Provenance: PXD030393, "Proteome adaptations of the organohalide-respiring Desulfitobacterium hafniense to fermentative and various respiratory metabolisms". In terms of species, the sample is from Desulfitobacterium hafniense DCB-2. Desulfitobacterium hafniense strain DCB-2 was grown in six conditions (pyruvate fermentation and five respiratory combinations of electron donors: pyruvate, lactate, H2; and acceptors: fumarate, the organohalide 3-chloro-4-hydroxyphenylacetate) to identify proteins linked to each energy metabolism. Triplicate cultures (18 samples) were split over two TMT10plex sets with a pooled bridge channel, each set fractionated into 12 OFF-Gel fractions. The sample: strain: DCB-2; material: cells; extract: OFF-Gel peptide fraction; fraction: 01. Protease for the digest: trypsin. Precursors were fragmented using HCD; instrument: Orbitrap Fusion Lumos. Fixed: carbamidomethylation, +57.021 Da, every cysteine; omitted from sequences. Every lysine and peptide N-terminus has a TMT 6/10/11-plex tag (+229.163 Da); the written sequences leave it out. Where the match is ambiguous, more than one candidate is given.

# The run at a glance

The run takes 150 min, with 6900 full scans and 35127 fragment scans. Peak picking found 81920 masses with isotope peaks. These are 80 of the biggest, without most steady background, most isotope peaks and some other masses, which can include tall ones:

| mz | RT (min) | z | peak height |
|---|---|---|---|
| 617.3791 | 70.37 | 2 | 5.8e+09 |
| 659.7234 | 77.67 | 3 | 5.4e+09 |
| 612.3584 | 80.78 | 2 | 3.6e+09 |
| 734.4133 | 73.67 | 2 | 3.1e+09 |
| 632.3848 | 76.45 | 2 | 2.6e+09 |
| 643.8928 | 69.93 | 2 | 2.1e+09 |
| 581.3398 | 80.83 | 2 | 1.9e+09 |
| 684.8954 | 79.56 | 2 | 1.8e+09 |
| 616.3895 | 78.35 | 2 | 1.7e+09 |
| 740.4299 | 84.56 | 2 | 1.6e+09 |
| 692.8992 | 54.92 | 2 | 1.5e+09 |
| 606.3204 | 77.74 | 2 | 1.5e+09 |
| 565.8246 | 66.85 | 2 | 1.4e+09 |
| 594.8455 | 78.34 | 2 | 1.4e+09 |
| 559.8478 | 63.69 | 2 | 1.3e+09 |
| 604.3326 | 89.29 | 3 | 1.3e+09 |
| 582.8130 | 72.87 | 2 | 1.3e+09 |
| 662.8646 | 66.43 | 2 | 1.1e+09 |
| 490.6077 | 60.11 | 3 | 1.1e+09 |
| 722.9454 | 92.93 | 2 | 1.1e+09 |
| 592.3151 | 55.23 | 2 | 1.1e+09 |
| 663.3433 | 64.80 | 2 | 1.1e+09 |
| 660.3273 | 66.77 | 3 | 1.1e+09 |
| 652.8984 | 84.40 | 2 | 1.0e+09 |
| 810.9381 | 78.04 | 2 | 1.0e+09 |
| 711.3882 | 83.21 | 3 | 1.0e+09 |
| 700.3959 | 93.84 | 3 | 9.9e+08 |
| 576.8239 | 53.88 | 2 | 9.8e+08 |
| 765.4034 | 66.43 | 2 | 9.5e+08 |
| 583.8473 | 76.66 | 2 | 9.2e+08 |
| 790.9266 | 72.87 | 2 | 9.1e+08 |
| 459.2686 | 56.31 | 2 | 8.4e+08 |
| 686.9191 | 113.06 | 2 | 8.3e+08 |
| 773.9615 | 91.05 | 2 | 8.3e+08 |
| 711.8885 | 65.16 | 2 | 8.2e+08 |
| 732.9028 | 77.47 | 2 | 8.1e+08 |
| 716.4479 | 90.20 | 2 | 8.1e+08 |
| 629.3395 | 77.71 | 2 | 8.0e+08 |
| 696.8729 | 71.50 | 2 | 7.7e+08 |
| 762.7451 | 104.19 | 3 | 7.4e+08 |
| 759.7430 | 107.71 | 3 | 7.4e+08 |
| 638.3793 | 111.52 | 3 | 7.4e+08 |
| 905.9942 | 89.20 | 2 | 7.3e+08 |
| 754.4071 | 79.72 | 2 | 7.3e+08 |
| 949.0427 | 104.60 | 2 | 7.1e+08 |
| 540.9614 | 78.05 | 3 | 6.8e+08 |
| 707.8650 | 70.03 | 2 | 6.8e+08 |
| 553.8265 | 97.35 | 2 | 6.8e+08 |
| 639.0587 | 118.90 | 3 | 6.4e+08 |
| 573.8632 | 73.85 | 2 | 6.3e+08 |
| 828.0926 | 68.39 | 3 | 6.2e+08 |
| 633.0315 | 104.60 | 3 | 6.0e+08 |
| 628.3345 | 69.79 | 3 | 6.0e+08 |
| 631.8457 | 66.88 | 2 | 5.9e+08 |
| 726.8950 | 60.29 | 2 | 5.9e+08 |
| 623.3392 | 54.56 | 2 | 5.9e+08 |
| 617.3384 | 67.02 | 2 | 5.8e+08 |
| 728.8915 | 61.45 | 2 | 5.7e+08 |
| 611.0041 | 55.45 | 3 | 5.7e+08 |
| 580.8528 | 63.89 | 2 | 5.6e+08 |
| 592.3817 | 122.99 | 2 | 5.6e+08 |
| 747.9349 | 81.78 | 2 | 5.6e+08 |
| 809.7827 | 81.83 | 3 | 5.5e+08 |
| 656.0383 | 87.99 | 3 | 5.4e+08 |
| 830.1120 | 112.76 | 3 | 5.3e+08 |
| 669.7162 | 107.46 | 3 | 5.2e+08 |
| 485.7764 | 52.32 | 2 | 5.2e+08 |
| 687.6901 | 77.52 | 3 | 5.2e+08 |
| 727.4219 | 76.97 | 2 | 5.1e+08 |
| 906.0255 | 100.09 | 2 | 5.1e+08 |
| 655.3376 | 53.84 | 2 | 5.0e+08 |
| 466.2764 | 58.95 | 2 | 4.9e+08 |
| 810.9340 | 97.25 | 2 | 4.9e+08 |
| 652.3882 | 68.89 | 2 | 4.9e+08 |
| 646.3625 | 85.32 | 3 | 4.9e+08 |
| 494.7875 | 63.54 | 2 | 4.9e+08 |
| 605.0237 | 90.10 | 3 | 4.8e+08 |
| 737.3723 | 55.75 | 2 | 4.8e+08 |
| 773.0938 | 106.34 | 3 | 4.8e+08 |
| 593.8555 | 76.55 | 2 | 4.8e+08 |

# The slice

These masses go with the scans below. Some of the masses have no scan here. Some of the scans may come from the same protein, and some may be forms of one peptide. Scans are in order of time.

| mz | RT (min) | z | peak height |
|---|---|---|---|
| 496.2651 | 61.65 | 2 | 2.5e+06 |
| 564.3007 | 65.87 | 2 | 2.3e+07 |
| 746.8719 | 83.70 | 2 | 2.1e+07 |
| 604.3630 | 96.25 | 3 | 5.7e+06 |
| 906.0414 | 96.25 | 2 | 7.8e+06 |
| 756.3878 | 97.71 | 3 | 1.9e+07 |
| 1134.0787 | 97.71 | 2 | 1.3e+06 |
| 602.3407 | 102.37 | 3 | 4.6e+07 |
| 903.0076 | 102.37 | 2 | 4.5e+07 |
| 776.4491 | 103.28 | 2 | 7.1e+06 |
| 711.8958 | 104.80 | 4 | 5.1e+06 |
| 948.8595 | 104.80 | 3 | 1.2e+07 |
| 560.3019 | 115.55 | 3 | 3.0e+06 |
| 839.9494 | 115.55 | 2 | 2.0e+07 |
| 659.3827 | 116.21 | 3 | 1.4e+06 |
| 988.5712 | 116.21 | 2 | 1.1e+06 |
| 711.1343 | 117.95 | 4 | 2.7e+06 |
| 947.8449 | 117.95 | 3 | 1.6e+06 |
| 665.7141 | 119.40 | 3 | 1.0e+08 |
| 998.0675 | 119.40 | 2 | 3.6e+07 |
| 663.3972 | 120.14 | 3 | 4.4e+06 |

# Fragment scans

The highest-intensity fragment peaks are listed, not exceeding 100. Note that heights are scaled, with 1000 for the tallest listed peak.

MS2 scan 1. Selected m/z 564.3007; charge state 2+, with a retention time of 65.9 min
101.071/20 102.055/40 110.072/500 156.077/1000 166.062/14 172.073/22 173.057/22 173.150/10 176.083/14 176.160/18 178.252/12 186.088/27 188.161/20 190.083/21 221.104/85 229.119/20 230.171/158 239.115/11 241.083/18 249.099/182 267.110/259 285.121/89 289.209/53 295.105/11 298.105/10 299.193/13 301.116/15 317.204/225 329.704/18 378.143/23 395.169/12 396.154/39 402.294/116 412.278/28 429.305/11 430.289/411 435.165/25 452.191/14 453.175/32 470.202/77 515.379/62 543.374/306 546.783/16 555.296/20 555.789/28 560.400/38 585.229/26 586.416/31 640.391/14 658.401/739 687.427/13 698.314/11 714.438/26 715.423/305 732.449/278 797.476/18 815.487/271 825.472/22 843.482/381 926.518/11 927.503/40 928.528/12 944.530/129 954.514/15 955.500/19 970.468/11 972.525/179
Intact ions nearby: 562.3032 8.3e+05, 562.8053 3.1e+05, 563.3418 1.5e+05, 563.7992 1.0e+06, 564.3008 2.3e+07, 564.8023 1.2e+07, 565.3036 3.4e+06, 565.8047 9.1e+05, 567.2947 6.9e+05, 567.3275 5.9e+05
Proposed sequence: SLLDGQEH (confident)
Peak annotations:
  156.077 y1+
  285.121 y2+
  470.202 y4+
  585.229 y5+
  698.314 y6+
  317.204 b1+
  430.289 b2+
  543.374 b3+
  658.401 b4+
  715.423 b5+
  843.482 b6+
  972.525 b7+
  267.110 y2-H2O+
  395.169 y3-H2O+
  396.154 y3-NH3+
  452.191 y4-H2O+
  453.175 y4-NH3+
  412.278 b2-H2O+
  640.391 b4-H2O+
  825.472 b6-H2O+
  954.514 b7-H2O+
  955.500 b7-NH3+
  289.209 a1+
  402.294 a2+
  515.379 a3+
  687.427 a5+
  815.487 a6+
  944.530 a7+
  555.296 prec-H2O++
  555.789 prec-NH3++
  173.057 int(DG)
  186.088 int(GQ)
  229.119 int(LD)
  301.116 int(DGQ)
  101.071 immonium Q
  102.055 immonium E
  110.072 immonium H
  230.171 whole tag

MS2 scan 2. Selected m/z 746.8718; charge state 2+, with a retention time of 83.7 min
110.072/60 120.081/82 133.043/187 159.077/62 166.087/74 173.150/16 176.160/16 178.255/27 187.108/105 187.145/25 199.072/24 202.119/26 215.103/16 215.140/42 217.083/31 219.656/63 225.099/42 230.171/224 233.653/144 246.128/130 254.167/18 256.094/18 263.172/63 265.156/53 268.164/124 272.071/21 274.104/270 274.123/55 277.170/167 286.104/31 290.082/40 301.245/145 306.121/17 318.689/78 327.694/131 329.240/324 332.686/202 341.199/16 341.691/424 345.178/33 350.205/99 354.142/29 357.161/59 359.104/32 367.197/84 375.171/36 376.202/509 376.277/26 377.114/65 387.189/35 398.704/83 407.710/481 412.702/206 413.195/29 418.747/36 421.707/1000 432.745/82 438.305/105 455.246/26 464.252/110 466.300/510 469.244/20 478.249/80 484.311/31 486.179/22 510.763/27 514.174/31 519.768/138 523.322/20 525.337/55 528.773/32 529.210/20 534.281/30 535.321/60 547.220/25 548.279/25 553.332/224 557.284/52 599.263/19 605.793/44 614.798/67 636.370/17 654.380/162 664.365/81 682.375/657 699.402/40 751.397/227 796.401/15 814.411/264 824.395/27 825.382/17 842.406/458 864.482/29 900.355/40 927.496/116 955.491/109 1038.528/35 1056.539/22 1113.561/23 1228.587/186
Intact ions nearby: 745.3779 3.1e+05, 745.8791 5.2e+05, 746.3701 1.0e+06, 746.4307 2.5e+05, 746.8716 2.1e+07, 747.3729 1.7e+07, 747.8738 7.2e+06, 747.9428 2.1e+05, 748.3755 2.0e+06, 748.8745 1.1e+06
Proposed sequence: VHSECLTGDVF (confident)
Peak annotations:
  166.087 y1+
  265.156 y2+
  329.240 b1+
  466.300 b2+
  553.332 b3+
  682.375 b4+
  842.406 b5+
  421.707 b5++
  955.491 b6+
  478.249 b6++
  1056.539 b7+
  528.773 b7++
  1113.561 b8+
  557.284 b8++
  1228.587 b9+
  614.798 b9++
  535.321 b3-H2O+
  664.365 b4-H2O+
  824.395 b5-H2O+
  412.702 b5-H2O++
  469.244 b6-H2O++
  1038.528 b7-H2O+
  519.768 b7-H2O++
  548.279 b8-H2O++
  605.793 b9-H2O++
  301.245 a1+
  438.305 a2+
  525.337 a3+
  654.380 a4+
  814.411 a5+
  927.496 a6+
  159.077 int(TG)
  187.108 int(DV-CO)
  187.145 int(LT-CO)
  199.072 int(SE-H2O)
  215.103 int(DV)
  215.140 int(LT)
  217.083 int(SE)
  225.099 int(HS)
  246.128 int(CL-CO)
  256.094 int(TGD-H2O)
  272.071 int(EC-H2O)
  274.104 int(TGD)
  274.123 int(CL)
  290.082 int(EC)
  354.142 int(HSE)
  357.161 int(CLT-H2O)
  359.104 int(SEC-H2O)
  375.171 int(CLT)
  377.114 int(SEC)
  387.189 int(LTGD)
  514.174 int(HSEC)
  110.072 immonium H
  120.081 immonium F
  133.043 immonium C(cam)
  230.171 whole tag

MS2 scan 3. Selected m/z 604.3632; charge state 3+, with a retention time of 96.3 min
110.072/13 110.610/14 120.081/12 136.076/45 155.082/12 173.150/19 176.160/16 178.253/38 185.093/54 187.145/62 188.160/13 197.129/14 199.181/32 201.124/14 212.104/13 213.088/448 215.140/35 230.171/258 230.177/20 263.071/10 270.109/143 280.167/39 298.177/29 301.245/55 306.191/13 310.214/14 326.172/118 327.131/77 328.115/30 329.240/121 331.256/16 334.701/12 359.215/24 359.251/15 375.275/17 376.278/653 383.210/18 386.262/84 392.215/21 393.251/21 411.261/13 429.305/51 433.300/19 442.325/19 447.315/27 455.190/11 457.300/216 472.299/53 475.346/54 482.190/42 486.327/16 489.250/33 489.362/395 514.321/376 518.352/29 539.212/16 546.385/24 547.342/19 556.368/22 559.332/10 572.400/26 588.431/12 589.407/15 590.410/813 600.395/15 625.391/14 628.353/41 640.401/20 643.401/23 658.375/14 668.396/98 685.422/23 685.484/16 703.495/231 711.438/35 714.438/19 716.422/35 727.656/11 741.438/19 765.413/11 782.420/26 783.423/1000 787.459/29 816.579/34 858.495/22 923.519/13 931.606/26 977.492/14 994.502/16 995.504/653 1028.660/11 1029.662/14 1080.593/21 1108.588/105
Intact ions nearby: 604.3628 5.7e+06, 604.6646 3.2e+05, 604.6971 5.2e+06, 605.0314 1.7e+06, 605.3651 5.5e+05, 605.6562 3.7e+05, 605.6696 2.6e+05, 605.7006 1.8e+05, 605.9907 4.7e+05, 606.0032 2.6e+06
Proposed sequence: VGAGPGDPDLITLK (confident)
Peak annotations:
  376.278 y1+
  489.362 y2+
  590.410 y3+
  703.495 y4+
  816.579 y5+
  931.606 y6+
  1028.660 y7+
  329.240 b1+
  386.262 b2+
  457.300 b3+
  514.321 b4+
  668.396 b6+
  783.423 b7+
  995.504 b9+
  1108.588 b10+
  359.251 y1-NH3+
  572.400 y3-H2O+
  685.484 y4-H2O+
  765.413 b7-H2O+
  977.492 b9-H2O+
  301.245 a1+
  429.305 a3+
  486.327 a4+
  640.401 a6+
  1080.593 a10+
  155.082 int(GP)
  185.093 int(DP-CO)
  187.145 int(IT-CO)
  197.129 int(IT-H2O)
  212.104 int(GPG)
  213.088 int(DP)
  215.140 int(IT)
  270.109 int(PGD)
  326.172 int(PDL)
  327.131 int(GPGD)
  328.115 int(DPD)
  482.190 int(PGDPD)
  230.171 whole tag

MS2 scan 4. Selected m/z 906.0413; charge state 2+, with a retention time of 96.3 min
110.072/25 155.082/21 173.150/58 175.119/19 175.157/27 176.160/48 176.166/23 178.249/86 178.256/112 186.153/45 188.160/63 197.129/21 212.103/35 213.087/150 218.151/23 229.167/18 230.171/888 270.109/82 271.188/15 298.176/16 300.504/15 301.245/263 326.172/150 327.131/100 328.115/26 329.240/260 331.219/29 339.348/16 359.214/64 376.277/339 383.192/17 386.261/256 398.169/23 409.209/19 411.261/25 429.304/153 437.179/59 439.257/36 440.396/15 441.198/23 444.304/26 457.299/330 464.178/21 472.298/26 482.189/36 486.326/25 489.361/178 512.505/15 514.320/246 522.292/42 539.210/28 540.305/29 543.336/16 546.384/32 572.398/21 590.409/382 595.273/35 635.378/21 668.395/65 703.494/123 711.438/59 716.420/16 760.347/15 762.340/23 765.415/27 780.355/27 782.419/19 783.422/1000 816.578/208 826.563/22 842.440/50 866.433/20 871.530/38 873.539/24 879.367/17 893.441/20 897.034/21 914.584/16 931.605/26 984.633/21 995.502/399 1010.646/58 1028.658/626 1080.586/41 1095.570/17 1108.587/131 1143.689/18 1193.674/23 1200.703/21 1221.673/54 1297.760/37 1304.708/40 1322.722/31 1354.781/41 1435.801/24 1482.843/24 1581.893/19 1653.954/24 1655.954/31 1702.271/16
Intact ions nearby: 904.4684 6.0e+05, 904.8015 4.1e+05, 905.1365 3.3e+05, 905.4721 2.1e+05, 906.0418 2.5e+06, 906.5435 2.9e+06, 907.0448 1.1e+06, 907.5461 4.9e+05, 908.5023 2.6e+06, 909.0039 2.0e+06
The same neutral mass as scan 3, at another charge and at about the same time. Recurring here: that scan's b10+, y1+, y2+, y3+, y4+, y5+, y6+ and y7+.
Proposed sequence: VGAGPGDPDLITLK (confident)
Peak annotations:
  376.277 y1+
  489.361 y2+
  590.409 y3+
  703.494 y4+
  816.578 y5+
  931.605 y6+
  1028.658 y7+
  1143.689 y8+
  1200.703 y9+
  1297.760 y10+
  1354.781 y11+
  1482.843 y13+
  329.240 b1+
  386.261 b2+
  457.299 b3+
  514.320 b4+
  668.395 b6+
  783.422 b7+
  995.502 b9+
  1108.587 b10+
  1221.673 b11+
  1322.722 b12+
  1435.801 b13+
  572.398 y3-H2O+
  914.584 y6-NH3+
  1010.646 y7-H2O+
  765.415 b7-H2O+
  1304.708 b12-H2O+
  301.245 a1+
  429.304 a3+
  486.326 a4+
  1080.586 a10+
  1193.674 a11+
  897.034 prec-H2O++
  155.082 int(GP)
  212.103 int(GPG)
  213.087 int(DP)
  270.109 int(PGD)
  326.172 int(PDL)
  327.131 int(GPGD)
  328.115 int(DPD)
  439.257 int(PDLI)
  441.198 int(DPDL)
  482.189 int(PGDPD)
  540.305 int(PDLIT)
  595.273 int(PGDPDL)
  230.171 whole tag

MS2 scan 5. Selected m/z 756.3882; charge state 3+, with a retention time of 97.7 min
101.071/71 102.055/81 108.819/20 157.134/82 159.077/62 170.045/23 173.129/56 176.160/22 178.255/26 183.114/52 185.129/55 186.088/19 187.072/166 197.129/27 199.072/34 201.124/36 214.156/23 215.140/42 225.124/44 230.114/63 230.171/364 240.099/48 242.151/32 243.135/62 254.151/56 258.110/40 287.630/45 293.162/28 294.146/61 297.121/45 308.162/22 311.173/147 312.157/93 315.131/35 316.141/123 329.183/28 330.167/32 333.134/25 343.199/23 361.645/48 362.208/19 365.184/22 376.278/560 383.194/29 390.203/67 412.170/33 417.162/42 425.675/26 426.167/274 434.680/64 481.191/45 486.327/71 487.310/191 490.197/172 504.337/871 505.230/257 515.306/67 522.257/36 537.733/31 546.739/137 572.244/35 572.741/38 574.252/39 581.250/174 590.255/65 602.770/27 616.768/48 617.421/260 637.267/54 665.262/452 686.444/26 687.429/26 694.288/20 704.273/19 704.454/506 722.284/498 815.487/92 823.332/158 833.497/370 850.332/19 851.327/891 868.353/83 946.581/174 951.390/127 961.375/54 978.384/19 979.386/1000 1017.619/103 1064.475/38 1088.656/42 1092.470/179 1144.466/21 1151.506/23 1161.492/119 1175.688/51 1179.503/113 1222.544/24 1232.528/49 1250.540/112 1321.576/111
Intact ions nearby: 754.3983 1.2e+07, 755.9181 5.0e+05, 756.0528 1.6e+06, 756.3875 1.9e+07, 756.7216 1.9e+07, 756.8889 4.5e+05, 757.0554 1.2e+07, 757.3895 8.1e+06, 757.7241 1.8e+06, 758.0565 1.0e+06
Proposed sequence: CDCGEQLSAALESIQK (confident)
Peak annotations:
  376.278 y1+
  504.337 y2+
  617.421 y3+
  704.454 y4+
  833.497 y5+
  946.581 y6+
  1017.619 y7+
  1088.656 y8+
  1175.688 y9+
  390.203 b1+
  505.230 b2+
  665.262 b3+
  722.284 b4+
  851.327 b5+
  979.386 b6+
  1092.470 b7+
  1179.503 b8+
  1250.540 b9+
  1321.576 b10+
  486.327 y2-H2O+
  487.310 y2-NH3+
  686.444 y4-H2O+
  687.429 y4-NH3+
  815.487 y5-H2O+
  704.273 b4-H2O+
  961.375 b6-H2O+
  1161.492 b8-H2O+
  1232.528 b9-H2O+
  362.208 a1+
  637.267 a3+
  694.288 a4+
  823.332 a5+
  951.390 a6+
  1064.475 a7+
  1151.506 a8+
  1222.544 a9+
  157.134 int(AL-CO)
  159.077 int(SA)
  173.129 int(LS-CO)
  183.114 int(LS-H2O)
  185.129 int(AL)
  187.072 int(GE)
  201.124 int(LS)
  214.156 int(QL-CO)
  215.140 int(LE-CO)
  225.124 int(LE-H2O)
  230.114 int(SAA)
  240.099 int(EQ-H2O)
  242.151 int(QL)
  243.135 int(LE)
  258.110 int(EQ)
  297.121 int(GEQ-H2O)
  311.173 int(QLS-H2O)
  312.157 int(LES-H2O)
  315.131 int(GEQ)
  329.183 int(QLS)
  330.167 int(LES)
  343.199 int(LSAA)
  101.071 immonium Q
  102.055 immonium E
  230.171 whole tag

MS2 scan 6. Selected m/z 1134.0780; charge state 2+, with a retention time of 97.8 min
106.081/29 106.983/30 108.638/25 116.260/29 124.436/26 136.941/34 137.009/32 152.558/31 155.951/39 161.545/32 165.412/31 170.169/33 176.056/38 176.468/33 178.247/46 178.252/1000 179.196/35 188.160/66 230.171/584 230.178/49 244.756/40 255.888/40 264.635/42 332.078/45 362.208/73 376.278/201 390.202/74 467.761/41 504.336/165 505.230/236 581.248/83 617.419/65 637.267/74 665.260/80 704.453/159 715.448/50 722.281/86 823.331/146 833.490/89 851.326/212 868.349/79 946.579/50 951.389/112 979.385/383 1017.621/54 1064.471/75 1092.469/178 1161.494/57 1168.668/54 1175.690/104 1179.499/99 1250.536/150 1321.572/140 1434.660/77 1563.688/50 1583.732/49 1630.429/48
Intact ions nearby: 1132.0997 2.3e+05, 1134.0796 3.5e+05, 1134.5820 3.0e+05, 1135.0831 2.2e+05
The same neutral mass as scan 5, at another charge and at about the same time. The peaks in common include that scan's y1+, y2+, y3+, y4+, y5+, y6+, y7+ and y9+.
Proposed sequence: CDCGEQLSAALESIQK (confident)
Peak annotations:
  376.278 y1+
  504.336 y2+
  617.419 y3+
  704.453 y4+
  833.490 y5+
  946.579 y6+
  1017.621 y7+
  1175.690 y9+
  390.202 b1+
  505.230 b2+
  665.260 b3+
  722.281 b4+
  851.326 b5+
  979.385 b6+
  1092.469 b7+
  1179.499 b8+
  1250.536 b9+
  1321.572 b10+
  1434.660 b11+
  1563.688 b12+
  1161.494 b8-H2O+
  362.208 a1+
  637.267 a3+
  823.331 a5+
  951.389 a6+
  1064.471 a7+
  230.171 whole tag

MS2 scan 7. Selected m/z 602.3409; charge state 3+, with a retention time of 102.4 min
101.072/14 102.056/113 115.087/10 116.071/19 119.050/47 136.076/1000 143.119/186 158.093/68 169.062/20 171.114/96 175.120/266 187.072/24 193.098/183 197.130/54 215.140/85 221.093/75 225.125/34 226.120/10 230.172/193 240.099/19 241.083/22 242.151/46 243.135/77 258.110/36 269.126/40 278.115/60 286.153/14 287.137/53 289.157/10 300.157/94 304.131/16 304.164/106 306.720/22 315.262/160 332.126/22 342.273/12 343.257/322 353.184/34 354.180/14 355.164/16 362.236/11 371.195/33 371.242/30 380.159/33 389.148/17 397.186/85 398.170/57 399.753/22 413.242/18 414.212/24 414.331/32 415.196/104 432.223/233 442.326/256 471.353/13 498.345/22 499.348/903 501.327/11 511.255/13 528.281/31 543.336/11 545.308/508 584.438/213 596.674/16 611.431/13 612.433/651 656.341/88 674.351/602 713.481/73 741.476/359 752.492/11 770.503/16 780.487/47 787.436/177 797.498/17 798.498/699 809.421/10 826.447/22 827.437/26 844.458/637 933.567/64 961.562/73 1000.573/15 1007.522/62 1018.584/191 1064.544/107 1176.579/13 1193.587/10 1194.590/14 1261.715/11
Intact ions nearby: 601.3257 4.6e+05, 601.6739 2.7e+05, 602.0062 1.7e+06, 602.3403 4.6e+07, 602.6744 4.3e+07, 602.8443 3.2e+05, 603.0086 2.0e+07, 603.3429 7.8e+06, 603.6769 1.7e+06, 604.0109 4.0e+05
Proposed sequence: IVGLEGYGLEIQER (confident)
Peak annotations:
  175.120 y1+
  304.164 y2+
  432.223 y3+
  545.308 y4+
  674.351 y5+
  787.436 y6+
  844.458 y7+
  1007.522 y8+
  1064.544 y9+
  1193.587 y10+
  343.257 b1+
  442.326 b2+
  499.348 b3+
  612.433 b4+
  741.476 b5+
  798.498 b6+
  961.562 b7+
  1018.584 b8+
  158.093 y1-NH3+
  286.153 y2-H2O+
  287.137 y2-NH3+
  414.212 y3-H2O+
  415.196 y3-NH3+
  528.281 y4-NH3+
  656.341 y5-H2O+
  826.447 y7-H2O+
  827.437 y7-NH3+
  780.487 b6-H2O+
  1000.573 b8-H2O+
  315.262 a1+
  414.331 a2+
  471.353 a3+
  584.438 a4+
  713.481 a5+
  770.503 a6+
  933.567 a7+
  143.119 int(GL-CO)
  169.062 int(EG-H2O)
  171.114 int(GL)
  187.072 int(EG)
  193.098 int(GY-CO)
  215.140 int(LE-CO)
  221.093 int(GY)
  225.125 int(LE-H2O)
  240.099 int(QE-H2O)
  242.151 int(IQ)
  243.135 int(LE)
  258.110 int(QE)
  278.115 int(GYG)
  300.157 int(GLE)
  353.184 int(EIQ-H2O)
  371.195 int(EIQ)
  413.242 int(GLEI)
  101.072 immonium Q
  102.056 immonium E
  136.076 immonium Y
  230.172 whole tag
  1194.590 y10+ iso1

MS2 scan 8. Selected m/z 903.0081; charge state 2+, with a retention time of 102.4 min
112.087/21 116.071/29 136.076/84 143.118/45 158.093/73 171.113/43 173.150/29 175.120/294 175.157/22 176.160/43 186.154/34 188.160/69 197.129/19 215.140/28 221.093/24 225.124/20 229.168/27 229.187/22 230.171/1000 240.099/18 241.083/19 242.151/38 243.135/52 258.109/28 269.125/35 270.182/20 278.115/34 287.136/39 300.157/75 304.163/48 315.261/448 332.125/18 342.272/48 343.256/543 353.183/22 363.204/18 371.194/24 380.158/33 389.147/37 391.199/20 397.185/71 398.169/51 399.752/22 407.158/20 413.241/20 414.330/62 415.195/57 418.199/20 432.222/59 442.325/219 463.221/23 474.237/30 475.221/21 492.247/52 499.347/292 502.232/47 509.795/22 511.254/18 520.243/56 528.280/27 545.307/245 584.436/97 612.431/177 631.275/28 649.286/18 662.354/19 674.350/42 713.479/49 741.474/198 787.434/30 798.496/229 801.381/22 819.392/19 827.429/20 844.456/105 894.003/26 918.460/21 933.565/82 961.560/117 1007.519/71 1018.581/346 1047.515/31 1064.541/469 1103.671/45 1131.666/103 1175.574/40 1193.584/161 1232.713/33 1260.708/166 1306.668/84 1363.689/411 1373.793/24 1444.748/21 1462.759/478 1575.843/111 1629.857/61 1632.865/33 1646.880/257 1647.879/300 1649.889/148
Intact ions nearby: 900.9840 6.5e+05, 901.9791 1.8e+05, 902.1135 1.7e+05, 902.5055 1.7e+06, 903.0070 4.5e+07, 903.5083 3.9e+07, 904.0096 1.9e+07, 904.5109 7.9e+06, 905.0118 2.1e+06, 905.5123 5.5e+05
Same neutral mass as scan 7, at another charge and at about the same time. Shared peaks include that scan's y3+, y4+, y5+, y6+, y7+, y8+, y9+ and y10+.
Proposed sequence: IVGLEGYGLEIQER (confident)
Peak annotations:
  175.120 y1+
  304.163 y2+
  432.222 y3+
  545.307 y4+
  674.350 y5+
  787.434 y6+
  844.456 y7+
  1007.519 y8+
  1064.541 y9+
  1193.584 y10+
  1306.668 y11+
  1363.689 y12+
  1462.759 y13+
  343.256 b1+
  442.325 b2+
  499.347 b3+
  612.431 b4+
  741.474 b5+
  798.496 b6+
  961.560 b7+
  1018.581 b8+
  1131.666 b9+
  1260.708 b10+
  1373.793 b11+
  158.093 y1-NH3+
  287.136 y2-NH3+
  415.195 y3-NH3+
  528.280 y4-NH3+
  827.429 y7-NH3+
  1047.515 y9-NH3+
  1175.574 y10-H2O+
  1444.748 y13-H2O+
  315.261 a1+
  414.330 a2+
  584.436 a4+
  713.479 a5+
  933.565 a7+
  1103.671 a9+
  1232.713 a10+
  894.003 prec-H2O++
  143.118 int(GL-CO)
  171.113 int(GL)
  215.140 int(LE-CO)
  221.093 int(GY)
  225.124 int(LE-H2O)
  240.099 int(QE-H2O)
  242.151 int(IQ)
  243.135 int(LE)
  258.109 int(QE)
  270.182 int(VGL)
  278.115 int(GYG)
  300.157 int(GLE)
  353.183 int(EIQ-H2O)
  371.194 int(EIQ)
  391.199 int(GYGL)
  407.158 int(EGYG)
  413.241 int(GLEI)
  463.221 int(LEGY)
  112.087 immonium R-NH3
  136.076 immonium Y
  230.171 whole tag

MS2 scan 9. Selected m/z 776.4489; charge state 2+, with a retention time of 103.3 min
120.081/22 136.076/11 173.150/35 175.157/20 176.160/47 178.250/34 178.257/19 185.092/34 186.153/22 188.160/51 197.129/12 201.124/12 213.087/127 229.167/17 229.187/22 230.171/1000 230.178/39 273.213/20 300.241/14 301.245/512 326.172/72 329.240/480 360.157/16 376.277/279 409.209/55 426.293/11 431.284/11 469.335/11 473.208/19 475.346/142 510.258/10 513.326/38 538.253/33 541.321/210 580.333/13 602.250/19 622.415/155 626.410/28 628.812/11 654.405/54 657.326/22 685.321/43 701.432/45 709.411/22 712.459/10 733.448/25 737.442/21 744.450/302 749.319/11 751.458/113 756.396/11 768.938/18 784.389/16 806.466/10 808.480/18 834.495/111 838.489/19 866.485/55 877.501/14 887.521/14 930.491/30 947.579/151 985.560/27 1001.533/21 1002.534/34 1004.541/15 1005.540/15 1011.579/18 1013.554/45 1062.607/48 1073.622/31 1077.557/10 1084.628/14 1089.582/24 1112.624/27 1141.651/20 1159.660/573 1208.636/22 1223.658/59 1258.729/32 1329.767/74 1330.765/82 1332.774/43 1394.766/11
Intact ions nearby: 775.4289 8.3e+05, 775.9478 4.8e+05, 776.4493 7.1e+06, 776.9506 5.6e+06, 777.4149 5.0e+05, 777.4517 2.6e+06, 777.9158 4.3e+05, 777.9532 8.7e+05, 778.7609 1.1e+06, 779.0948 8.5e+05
Proposed sequence: VPDLM(ox)EFVK (confident)
Peak annotations:
  376.277 y1+
  475.346 y2+
  622.415 y3+
  751.458 y4+
  1011.579 y6+
  1223.658 y8+
  329.240 b1+
  426.293 b2+
  541.321 b3+
  654.405 b4+
  930.491 b6+
  1077.557 b7+
  733.448 y4-H2O+
  834.495 y5-CH4SO+
  947.579 y6-CH4SO+
  1062.607 y7-CH4SO+
  1159.660 y8-CH4SO+
  737.442 b5-CH4SO+
  866.485 b6-CH4SO+
  1013.554 b7-CH4SO+
  1112.624 b8-CH4SO+
  301.245 a1+
  513.326 a3+
  626.410 a4+
  744.450 prec-CH4SO++
  326.172 int(PDL)
  473.208 int(PDLM(ox))
  602.250 int(PDLM(ox)E)
  749.319 int(PDLM(ox)EF)
  120.081 immonium F
  230.171 whole tag

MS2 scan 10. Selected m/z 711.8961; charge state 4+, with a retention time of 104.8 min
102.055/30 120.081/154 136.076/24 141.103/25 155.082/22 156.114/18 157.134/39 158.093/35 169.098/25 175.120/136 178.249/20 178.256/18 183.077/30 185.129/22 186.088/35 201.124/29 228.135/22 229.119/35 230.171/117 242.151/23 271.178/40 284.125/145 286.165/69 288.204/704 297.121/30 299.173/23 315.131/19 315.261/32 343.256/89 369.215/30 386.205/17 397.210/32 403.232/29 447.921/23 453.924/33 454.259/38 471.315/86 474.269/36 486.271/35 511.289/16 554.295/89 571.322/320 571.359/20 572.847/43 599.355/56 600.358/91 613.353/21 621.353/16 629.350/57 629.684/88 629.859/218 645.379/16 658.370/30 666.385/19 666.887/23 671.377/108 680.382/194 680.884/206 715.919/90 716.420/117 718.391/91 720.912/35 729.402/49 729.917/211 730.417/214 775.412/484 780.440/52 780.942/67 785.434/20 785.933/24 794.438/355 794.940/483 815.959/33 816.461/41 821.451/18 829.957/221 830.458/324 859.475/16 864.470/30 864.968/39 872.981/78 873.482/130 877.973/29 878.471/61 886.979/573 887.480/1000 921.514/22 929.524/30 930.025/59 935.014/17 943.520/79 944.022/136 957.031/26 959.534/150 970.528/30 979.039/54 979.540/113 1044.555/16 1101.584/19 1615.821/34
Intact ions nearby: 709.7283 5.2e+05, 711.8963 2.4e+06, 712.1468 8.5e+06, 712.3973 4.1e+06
Proposed sequence: LQEEGKDTVEANLALGFPADLR (confident)
Peak annotations:
  175.120 y1+
  288.204 y2+
  403.232 y3+
  474.269 y4+
  571.322 y5+
  286.165 y5++
  718.391 y6+
  775.412 y7+
  959.534 y9+
  629.350 y12++
  343.256 b1+
  471.315 b2+
  600.358 b3+
  729.402 b4+
  629.859 b7++
  680.382 b8++
  729.917 b9++
  794.438 b10++
  829.957 b11++
  886.979 b12++
  943.520 b13++
  979.039 b14++
  158.093 y1-NH3+
  271.178 y2-NH3+
  386.205 y3-NH3+
  554.295 y5-NH3+
  671.377 b8-H2O++
  720.912 b9-H2O++
  785.434 b10-H2O++
  821.451 b11-NH3++
  877.973 b12-H2O++
  878.471 b12-NH3++
  935.014 b13-NH3++
  970.528 b14-NH3++
  315.261 a1+
  141.103 int(PA-CO)
  157.134 int(LA-CO)
  169.098 int(PA)
  185.129 int(LA)
  186.088 int(AN)
  201.124 int(TV)
  228.135 int(NL)
  229.119 int(VE)
  242.151 int(ALG)
  284.125 int(PAD)
  297.121 int(EAN-H2O)
  299.173 int(ANL)
  315.131 int(EAN)
  397.210 int(PADL)
  102.055 immonium E
  120.081 immonium F
  230.171 whole tag
  680.884 b8++ iso1
  730.417 b9++ iso1
  785.933 b10-H2O++ iso1
  794.940 b10++ iso1
  830.458 b11++ iso1
  887.480 b12++ iso1
  944.022 b13++ iso1
  979.540 b14++ iso1

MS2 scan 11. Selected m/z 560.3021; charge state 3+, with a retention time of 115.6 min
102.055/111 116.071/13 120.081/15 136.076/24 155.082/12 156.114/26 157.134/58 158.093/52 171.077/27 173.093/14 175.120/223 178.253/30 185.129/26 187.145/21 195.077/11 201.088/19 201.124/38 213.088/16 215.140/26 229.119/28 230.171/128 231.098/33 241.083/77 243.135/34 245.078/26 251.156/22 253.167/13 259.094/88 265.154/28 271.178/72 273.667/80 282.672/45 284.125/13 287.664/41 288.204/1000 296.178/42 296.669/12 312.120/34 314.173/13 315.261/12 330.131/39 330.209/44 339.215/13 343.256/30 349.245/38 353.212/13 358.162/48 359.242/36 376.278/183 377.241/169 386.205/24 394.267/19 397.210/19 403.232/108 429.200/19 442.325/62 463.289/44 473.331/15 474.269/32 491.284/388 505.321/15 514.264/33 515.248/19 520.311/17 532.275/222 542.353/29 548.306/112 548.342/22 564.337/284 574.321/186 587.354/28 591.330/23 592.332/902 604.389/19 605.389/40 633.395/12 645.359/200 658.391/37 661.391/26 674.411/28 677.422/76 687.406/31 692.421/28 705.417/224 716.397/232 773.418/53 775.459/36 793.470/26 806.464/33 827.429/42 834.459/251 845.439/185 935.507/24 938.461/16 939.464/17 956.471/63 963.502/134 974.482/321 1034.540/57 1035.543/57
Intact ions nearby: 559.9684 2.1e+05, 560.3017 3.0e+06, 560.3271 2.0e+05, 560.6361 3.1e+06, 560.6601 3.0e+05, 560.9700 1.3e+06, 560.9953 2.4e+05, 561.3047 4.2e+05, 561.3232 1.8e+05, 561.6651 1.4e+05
Proposed sequence: FNTIEEAIEDIR (confident)
Peak annotations:
  175.120 y1+
  288.204 y2+
  403.232 y3+
  532.275 y4+
  645.359 y5+
  716.397 y6+
  845.439 y7+
  974.482 y8+
  377.241 b1+
  491.284 b2+
  592.332 b3+
  705.417 b4+
  834.459 b5+
  963.502 b6+
  1034.540 b7+
  158.093 y1-NH3+
  271.178 y2-NH3+
  386.205 y3-NH3+
  514.264 y4-H2O+
  515.248 y4-NH3+
  827.429 y7-H2O+
  956.471 y8-H2O+
  574.321 b3-H2O+
  687.406 b4-H2O+
  349.245 a1+
  463.289 a2+
  564.337 a3+
  677.422 a4+
  806.464 a5+
  935.507 a6+
  157.134 int(AI-CO)
  173.093 int(EA-CO)
  185.129 int(AI)
  187.145 int(TI-CO)
  201.088 int(EA)
  201.124 int(DI-CO)
  215.140 int(TI)
  229.119 int(DI)
  231.098 int(EE-CO)
  241.083 int(EE-H2O)
  243.135 int(IE)
  245.078 int(ED)
  259.094 int(EE)
  312.120 int(EEA-H2O)
  314.173 int(EAI)
  330.131 int(EEA)
  358.162 int(IED)
  429.200 int(AIED)
  102.055 immonium E
  120.081 immonium F
  230.171 whole tag
  1035.543 b7+ iso1

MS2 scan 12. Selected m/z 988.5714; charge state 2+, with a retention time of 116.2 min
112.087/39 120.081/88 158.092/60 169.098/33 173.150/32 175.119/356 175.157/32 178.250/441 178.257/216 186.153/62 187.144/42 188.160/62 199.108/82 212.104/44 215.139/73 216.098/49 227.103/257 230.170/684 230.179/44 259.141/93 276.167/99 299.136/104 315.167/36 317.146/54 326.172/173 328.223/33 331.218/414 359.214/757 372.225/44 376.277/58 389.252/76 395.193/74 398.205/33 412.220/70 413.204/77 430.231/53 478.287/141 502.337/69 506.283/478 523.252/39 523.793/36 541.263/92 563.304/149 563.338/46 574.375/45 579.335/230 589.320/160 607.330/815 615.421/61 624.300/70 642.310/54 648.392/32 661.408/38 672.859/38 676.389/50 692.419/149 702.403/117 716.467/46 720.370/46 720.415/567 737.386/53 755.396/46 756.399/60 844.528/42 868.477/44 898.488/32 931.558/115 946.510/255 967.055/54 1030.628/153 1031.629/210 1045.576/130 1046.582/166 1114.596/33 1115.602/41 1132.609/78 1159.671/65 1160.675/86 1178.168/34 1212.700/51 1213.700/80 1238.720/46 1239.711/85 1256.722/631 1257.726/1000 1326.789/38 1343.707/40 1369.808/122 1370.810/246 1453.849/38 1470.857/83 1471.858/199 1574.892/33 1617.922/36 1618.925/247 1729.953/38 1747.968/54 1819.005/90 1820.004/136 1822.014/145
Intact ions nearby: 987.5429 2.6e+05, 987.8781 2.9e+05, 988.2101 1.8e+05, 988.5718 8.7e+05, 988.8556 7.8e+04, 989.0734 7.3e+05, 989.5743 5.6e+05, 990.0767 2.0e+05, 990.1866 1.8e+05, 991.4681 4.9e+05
Proposed sequence: EFTLPEVSQTLILTR (confident)
Peak annotations:
  175.119 y1+
  276.167 y2+
  389.252 y3+
  502.337 y4+
  615.421 y5+
  716.467 y6+
  844.528 y7+
  931.558 y8+
  1030.628 y9+
  1159.671 y10+
  1256.722 y11+
  1369.808 y12+
  1470.857 y13+
  1617.922 y14+
  359.214 b1+
  506.283 b2+
  607.330 b3+
  720.415 b4+
  946.510 b6+
  1045.576 b7+
  1132.609 b8+
  158.092 y1-NH3+
  259.141 y2-NH3+
  372.225 y3-NH3+
  1238.720 y11-H2O+
  589.320 b3-H2O+
  702.403 b4-H2O+
  1114.596 b8-H2O+
  1343.707 b10-H2O+
  331.218 a1+
  478.287 a2+
  579.335 a3+
  692.419 a4+
  187.144 int(TL-CO)
  199.108 int(PE-CO)
  215.139 int(TL)
  216.098 int(SQ)
  227.103 int(PE)
  299.136 int(SQT-H2O)
  315.167 int(VSQ)
  317.146 int(SQT)
  326.172 int(PEV)
  328.223 int(TLI)
  413.204 int(PEVS)
  430.231 int(SQTL)
  541.263 int(PEVSQ)
  642.310 int(PEVSQT)
  112.087 immonium R-NH3
  120.081 immonium F
  230.170 whole tag
  1046.582 b7+ iso1
  1115.602 b8-H2O+ iso1
  1160.675 y10+ iso1

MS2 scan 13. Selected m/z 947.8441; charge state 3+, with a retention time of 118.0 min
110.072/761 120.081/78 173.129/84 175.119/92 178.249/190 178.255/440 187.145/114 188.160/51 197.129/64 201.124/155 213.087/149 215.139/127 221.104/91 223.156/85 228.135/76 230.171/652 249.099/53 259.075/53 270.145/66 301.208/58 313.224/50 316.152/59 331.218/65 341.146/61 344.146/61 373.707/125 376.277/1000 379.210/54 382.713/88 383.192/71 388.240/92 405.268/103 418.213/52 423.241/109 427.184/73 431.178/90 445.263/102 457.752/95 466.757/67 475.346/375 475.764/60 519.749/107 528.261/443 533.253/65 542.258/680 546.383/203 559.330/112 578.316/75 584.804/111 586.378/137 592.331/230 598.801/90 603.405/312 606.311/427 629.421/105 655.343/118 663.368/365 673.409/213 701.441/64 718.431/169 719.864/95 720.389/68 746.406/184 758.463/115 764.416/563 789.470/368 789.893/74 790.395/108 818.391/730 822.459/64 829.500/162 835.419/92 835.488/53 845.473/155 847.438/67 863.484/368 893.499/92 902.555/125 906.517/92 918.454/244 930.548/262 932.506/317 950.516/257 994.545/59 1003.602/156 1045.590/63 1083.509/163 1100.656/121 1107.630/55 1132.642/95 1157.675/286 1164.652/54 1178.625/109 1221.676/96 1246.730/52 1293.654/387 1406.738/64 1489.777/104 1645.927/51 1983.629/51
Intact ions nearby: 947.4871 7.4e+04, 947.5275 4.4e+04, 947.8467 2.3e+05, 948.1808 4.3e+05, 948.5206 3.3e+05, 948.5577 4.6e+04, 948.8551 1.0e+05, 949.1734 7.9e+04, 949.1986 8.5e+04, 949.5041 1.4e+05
Proposed sequence: ASW(diox)PDQHILEGTLETIADQVK (probable)
Peak annotations:
  376.277 y1+
  475.346 y2+
  603.405 y3+
  718.431 y4+
  789.470 y5+
  902.555 y6+
  1003.602 y7+
  1132.642 y8+
  1645.927 y13+
  301.208 b1+
  388.240 b2+
  606.311 b3+
  818.391 b5+
  1083.509 b7+
  542.258 b7++
  598.801 b8++
  655.343 b9++
  719.864 b10++
  586.378 y3-NH3+
  533.253 b7-H2O++
  789.893 b12-H2O++
  578.316 a3+
  790.395 a5+
  341.146 int(PDQ)
  379.210 int(QHI)
  110.072 immonium H
  230.171 whole tag

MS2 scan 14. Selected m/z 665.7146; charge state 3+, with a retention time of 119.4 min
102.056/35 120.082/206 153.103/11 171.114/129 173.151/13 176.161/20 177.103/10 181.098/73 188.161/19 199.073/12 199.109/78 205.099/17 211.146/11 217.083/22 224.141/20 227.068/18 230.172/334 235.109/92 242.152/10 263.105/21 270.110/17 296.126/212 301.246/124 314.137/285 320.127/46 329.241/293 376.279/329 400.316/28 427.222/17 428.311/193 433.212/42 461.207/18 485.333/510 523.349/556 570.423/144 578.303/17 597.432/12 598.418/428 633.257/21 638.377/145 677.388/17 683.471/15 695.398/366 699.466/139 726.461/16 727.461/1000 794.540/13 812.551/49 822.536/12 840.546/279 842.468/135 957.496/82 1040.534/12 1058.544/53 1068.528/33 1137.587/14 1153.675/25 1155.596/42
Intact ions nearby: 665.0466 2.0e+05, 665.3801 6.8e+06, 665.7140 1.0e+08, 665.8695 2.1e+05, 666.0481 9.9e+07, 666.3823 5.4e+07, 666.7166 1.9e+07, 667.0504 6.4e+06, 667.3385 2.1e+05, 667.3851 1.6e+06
Proposed sequence: VVGIELPTDFGDFK (confident)
Peak annotations:
  376.279 y1+
  523.349 y2+
  638.377 y3+
  695.398 y4+
  842.468 y5+
  957.496 y6+
  1058.544 y7+
  1155.596 y8+
  578.303 y8++
  329.241 b1+
  428.311 b2+
  485.333 b3+
  598.418 b4+
  727.461 b5+
  840.546 b6+
  1153.675 b9+
  677.388 y4-H2O+
  1040.534 y7-H2O+
  1137.587 y8-H2O+
  822.536 b6-H2O+
  301.246 a1+
  400.316 a2+
  570.423 a4+
  699.466 a5+
  812.551 a6+
  171.114 int(GI)
  177.103 int(FG-CO)
  181.098 int(PT-H2O)
  199.073 int(TD-H2O)
  199.109 int(PT)
  205.099 int(FG)
  211.146 int(LP)
  217.083 int(TD)
  235.109 int(DF-CO)
  263.105 int(DF)
  296.126 int(PTD-H2O)
  314.137 int(PTD)
  320.127 int(DFG)
  427.222 int(LPTD)
  461.207 int(PTDF)
  633.257 int(PTDFGD)
  102.056 immonium E
  120.082 immonium F
  230.172 whole tag

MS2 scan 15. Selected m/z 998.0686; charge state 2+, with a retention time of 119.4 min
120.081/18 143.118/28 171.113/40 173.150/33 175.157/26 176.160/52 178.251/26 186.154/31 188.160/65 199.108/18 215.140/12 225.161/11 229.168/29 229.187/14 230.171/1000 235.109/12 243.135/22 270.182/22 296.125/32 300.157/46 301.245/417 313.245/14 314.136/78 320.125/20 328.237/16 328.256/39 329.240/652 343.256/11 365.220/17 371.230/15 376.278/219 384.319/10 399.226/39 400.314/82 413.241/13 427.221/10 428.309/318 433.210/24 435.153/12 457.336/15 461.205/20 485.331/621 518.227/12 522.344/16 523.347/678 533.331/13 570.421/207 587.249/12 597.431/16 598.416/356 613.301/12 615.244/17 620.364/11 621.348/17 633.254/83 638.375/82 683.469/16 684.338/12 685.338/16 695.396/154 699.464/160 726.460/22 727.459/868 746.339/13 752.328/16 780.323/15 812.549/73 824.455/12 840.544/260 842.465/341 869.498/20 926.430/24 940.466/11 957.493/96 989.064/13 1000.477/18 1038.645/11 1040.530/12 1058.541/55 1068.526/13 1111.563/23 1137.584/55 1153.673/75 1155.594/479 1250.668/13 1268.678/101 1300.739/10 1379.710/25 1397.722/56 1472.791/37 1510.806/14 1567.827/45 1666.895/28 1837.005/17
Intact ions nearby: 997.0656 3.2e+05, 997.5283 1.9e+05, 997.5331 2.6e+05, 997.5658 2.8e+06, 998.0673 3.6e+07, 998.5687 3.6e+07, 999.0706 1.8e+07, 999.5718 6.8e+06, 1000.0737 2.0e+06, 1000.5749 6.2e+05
The same neutral mass as scan 14, in a different charge state and at about the same time. The peaks in common include that scan's y1+, y2+, y3+, y4+, y5+, y6+, y7+ and y8+.
Proposed sequence: VVGIELPTDFGDFK (confident)
Peak annotations:
  376.278 y1+
  523.347 y2+
  638.375 y3+
  695.396 y4+
  842.465 y5+
  957.493 y6+
  1058.541 y7+
  1155.594 y8+
  1268.678 y9+
  1397.722 y10+
  1510.806 y11+
  1567.827 y12+
  1666.895 y13+
  329.240 b1+
  428.309 b2+
  485.331 b3+
  598.416 b4+
  727.459 b5+
  840.544 b6+
  1038.645 b8+
  1153.673 b9+
  1300.739 b10+
  1472.791 b12+
  620.364 y3-H2O+
  621.348 y3-NH3+
  824.455 y5-H2O+
  940.466 y6-NH3+
  1040.530 y7-H2O+
  1137.584 y8-H2O+
  1250.668 y9-H2O+
  1379.710 y10-H2O+
  301.245 a1+
  400.314 a2+
  457.336 a3+
  570.421 a4+
  699.464 a5+
  812.549 a6+
  989.064 prec-H2O++
  143.118 int(GI-CO)
  171.113 int(GI)
  199.108 int(PT)
  215.140 int(IE-CO)
  243.135 int(IE)
  270.182 int(VGI)
  296.125 int(PTD-H2O)
  300.157 int(GIE)
  314.136 int(PTD)
  320.125 int(DFG)
  399.226 int(VGIE)
  413.241 int(GIEL)
  427.221 int(LPTD)
  435.153 int(DFGD)
  461.205 int(PTDF)
  518.227 int(PTDFG)
  633.254 int(PTDFGD)
  120.081 immonium F
  230.171 whole tag

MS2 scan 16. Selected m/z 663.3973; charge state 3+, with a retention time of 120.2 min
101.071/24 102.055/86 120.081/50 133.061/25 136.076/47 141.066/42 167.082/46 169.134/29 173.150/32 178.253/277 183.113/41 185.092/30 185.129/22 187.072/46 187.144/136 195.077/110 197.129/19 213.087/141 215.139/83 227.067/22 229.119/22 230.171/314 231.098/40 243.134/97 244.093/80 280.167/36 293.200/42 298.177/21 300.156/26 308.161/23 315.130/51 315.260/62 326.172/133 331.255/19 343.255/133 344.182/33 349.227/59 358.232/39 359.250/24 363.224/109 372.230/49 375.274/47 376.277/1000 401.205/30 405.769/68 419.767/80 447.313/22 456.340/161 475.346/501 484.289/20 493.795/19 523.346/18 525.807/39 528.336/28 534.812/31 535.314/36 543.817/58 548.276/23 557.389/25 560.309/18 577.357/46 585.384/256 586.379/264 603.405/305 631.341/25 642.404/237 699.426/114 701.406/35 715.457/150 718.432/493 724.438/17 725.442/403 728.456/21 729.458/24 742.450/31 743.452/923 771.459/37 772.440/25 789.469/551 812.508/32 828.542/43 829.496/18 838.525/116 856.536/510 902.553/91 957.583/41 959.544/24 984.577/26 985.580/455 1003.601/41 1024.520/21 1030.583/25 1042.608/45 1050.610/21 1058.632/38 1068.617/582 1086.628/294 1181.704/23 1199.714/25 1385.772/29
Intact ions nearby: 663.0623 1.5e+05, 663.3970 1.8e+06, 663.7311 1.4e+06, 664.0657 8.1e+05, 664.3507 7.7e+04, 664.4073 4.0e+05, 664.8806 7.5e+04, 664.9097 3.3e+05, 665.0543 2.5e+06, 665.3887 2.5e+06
Against scan 13, this peptide measures about 853.34 Da lighter. Shared peaks include that scan's y1+, y2+, y3+, y4+, y5+, y6+ and y7+.
Proposed sequence: ILEGTLETIADQVK (confident)
Peak annotations:
  376.277 y1+
  475.346 y2+
  603.405 y3+
  718.432 y4+
  789.469 y5+
  902.553 y6+
  1003.601 y7+
  343.255 b1+
  456.340 b2+
  585.384 b3+
  642.404 b4+
  743.452 b5+
  856.536 b6+
  985.580 b7+
  1086.628 b8+
  1199.714 b9+
  1385.772 b11+
  359.250 y1-NH3+
  586.379 y3-NH3+
  701.406 y4-NH3+
  771.459 y5-H2O+
  772.440 y5-NH3+
  493.795 y7-NH3++
  725.442 b5-H2O+
  838.525 b6-H2O+
  1068.617 b8-H2O+
  1181.704 b9-H2O+
  315.260 a1+
  557.389 a3+
  715.457 a5+
  828.542 a6+
  957.583 a7+
  1058.632 a8+
  185.129 int(IA)
  187.072 int(EG)
  187.144 int(TL-CO)
  197.129 int(TL-H2O)
  213.087 int(ET-H2O)
  215.139 int(TL)
  231.098 int(ET)
  243.134 int(LE)
  244.093 int(DQ)
  300.156 int(LEG)
  315.130 int(ADQ)
  326.172 int(TLE-H2O)
  344.182 int(TLE)
  401.205 int(LEGT)
  101.071 immonium Q
  102.055 immonium E
  230.171 whole tag

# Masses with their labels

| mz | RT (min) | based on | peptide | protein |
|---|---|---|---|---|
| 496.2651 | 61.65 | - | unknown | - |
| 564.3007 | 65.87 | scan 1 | SLLDGQEH | ribBA |
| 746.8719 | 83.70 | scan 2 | VHSECLTGDVF | ribBA |
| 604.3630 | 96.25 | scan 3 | VGAGPGDPDLITLK | Precorrin-4 C11-methyltransferase (B8G236) |
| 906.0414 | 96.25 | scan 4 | VGAGPGDPDLITLK | Precorrin-4 C11-methyltransferase (B8G236) |
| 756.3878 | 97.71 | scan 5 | CDCGEQLSAALESIQK | ribBA |
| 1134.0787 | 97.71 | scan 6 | CDCGEQLSAALESIQK | ribBA |
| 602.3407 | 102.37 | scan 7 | IVGLEGYGLEIQER | ribBA |
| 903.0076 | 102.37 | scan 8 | IVGLEGYGLEIQER | ribBA |
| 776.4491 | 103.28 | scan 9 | VPDLM(ox)EFVK | ribBA |
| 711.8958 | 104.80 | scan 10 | LQEEGKDTVEANLALGFPADLR | ribBA |
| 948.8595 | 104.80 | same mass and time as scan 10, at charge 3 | LQEEGKDTVEANLALGFPADLR | ribBA |
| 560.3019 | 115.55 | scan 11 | FNTIEEAIEDIR | ribBA |
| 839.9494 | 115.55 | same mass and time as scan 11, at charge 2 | FNTIEEAIEDIR | ribBA |
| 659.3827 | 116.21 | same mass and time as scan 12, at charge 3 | EFTLPEVSQTLILTR | Precorrin-4 C11-methyltransferase (B8G236) |
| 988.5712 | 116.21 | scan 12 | EFTLPEVSQTLILTR | Precorrin-4 C11-methyltransferase (B8G236) |
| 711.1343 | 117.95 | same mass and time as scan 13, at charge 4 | ASW(diox)PDQHILEGTLETIADQVK | Precorrin-4 C11-methyltransferase (B8G236) |
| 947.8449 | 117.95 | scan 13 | ASW(diox)PDQHILEGTLETIADQVK | Precorrin-4 C11-methyltransferase (B8G236) |
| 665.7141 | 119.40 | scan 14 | VVGIELPTDFGDFK | ribBA |
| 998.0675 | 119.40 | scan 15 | VVGIELPTDFGDFK | ribBA |
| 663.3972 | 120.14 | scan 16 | ILEGTLETIADQVK | Precorrin-4 C11-methyltransferase (B8G236) |

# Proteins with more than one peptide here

- Scans 1, 2, 5, 6, 7, 8, 9, 10, 11, 14 and 15: 8 peptides of Riboflavin biosynthesis protein RibBA (ribBA, B8FXB5). These scans cover residues 5-16, 176-184, 210-223, 229-236, 254-264, 269-284, 311-332 and 359-372 of its 402 residues.
- Scans 3, 4, 12, 13 and 16: 4 peptides of Precorrin-4 C11-methyltransferase (Dhaf_1298, B8G236). These scans cover residues 15-28, 132-146 and 201-221 of its 261 residues.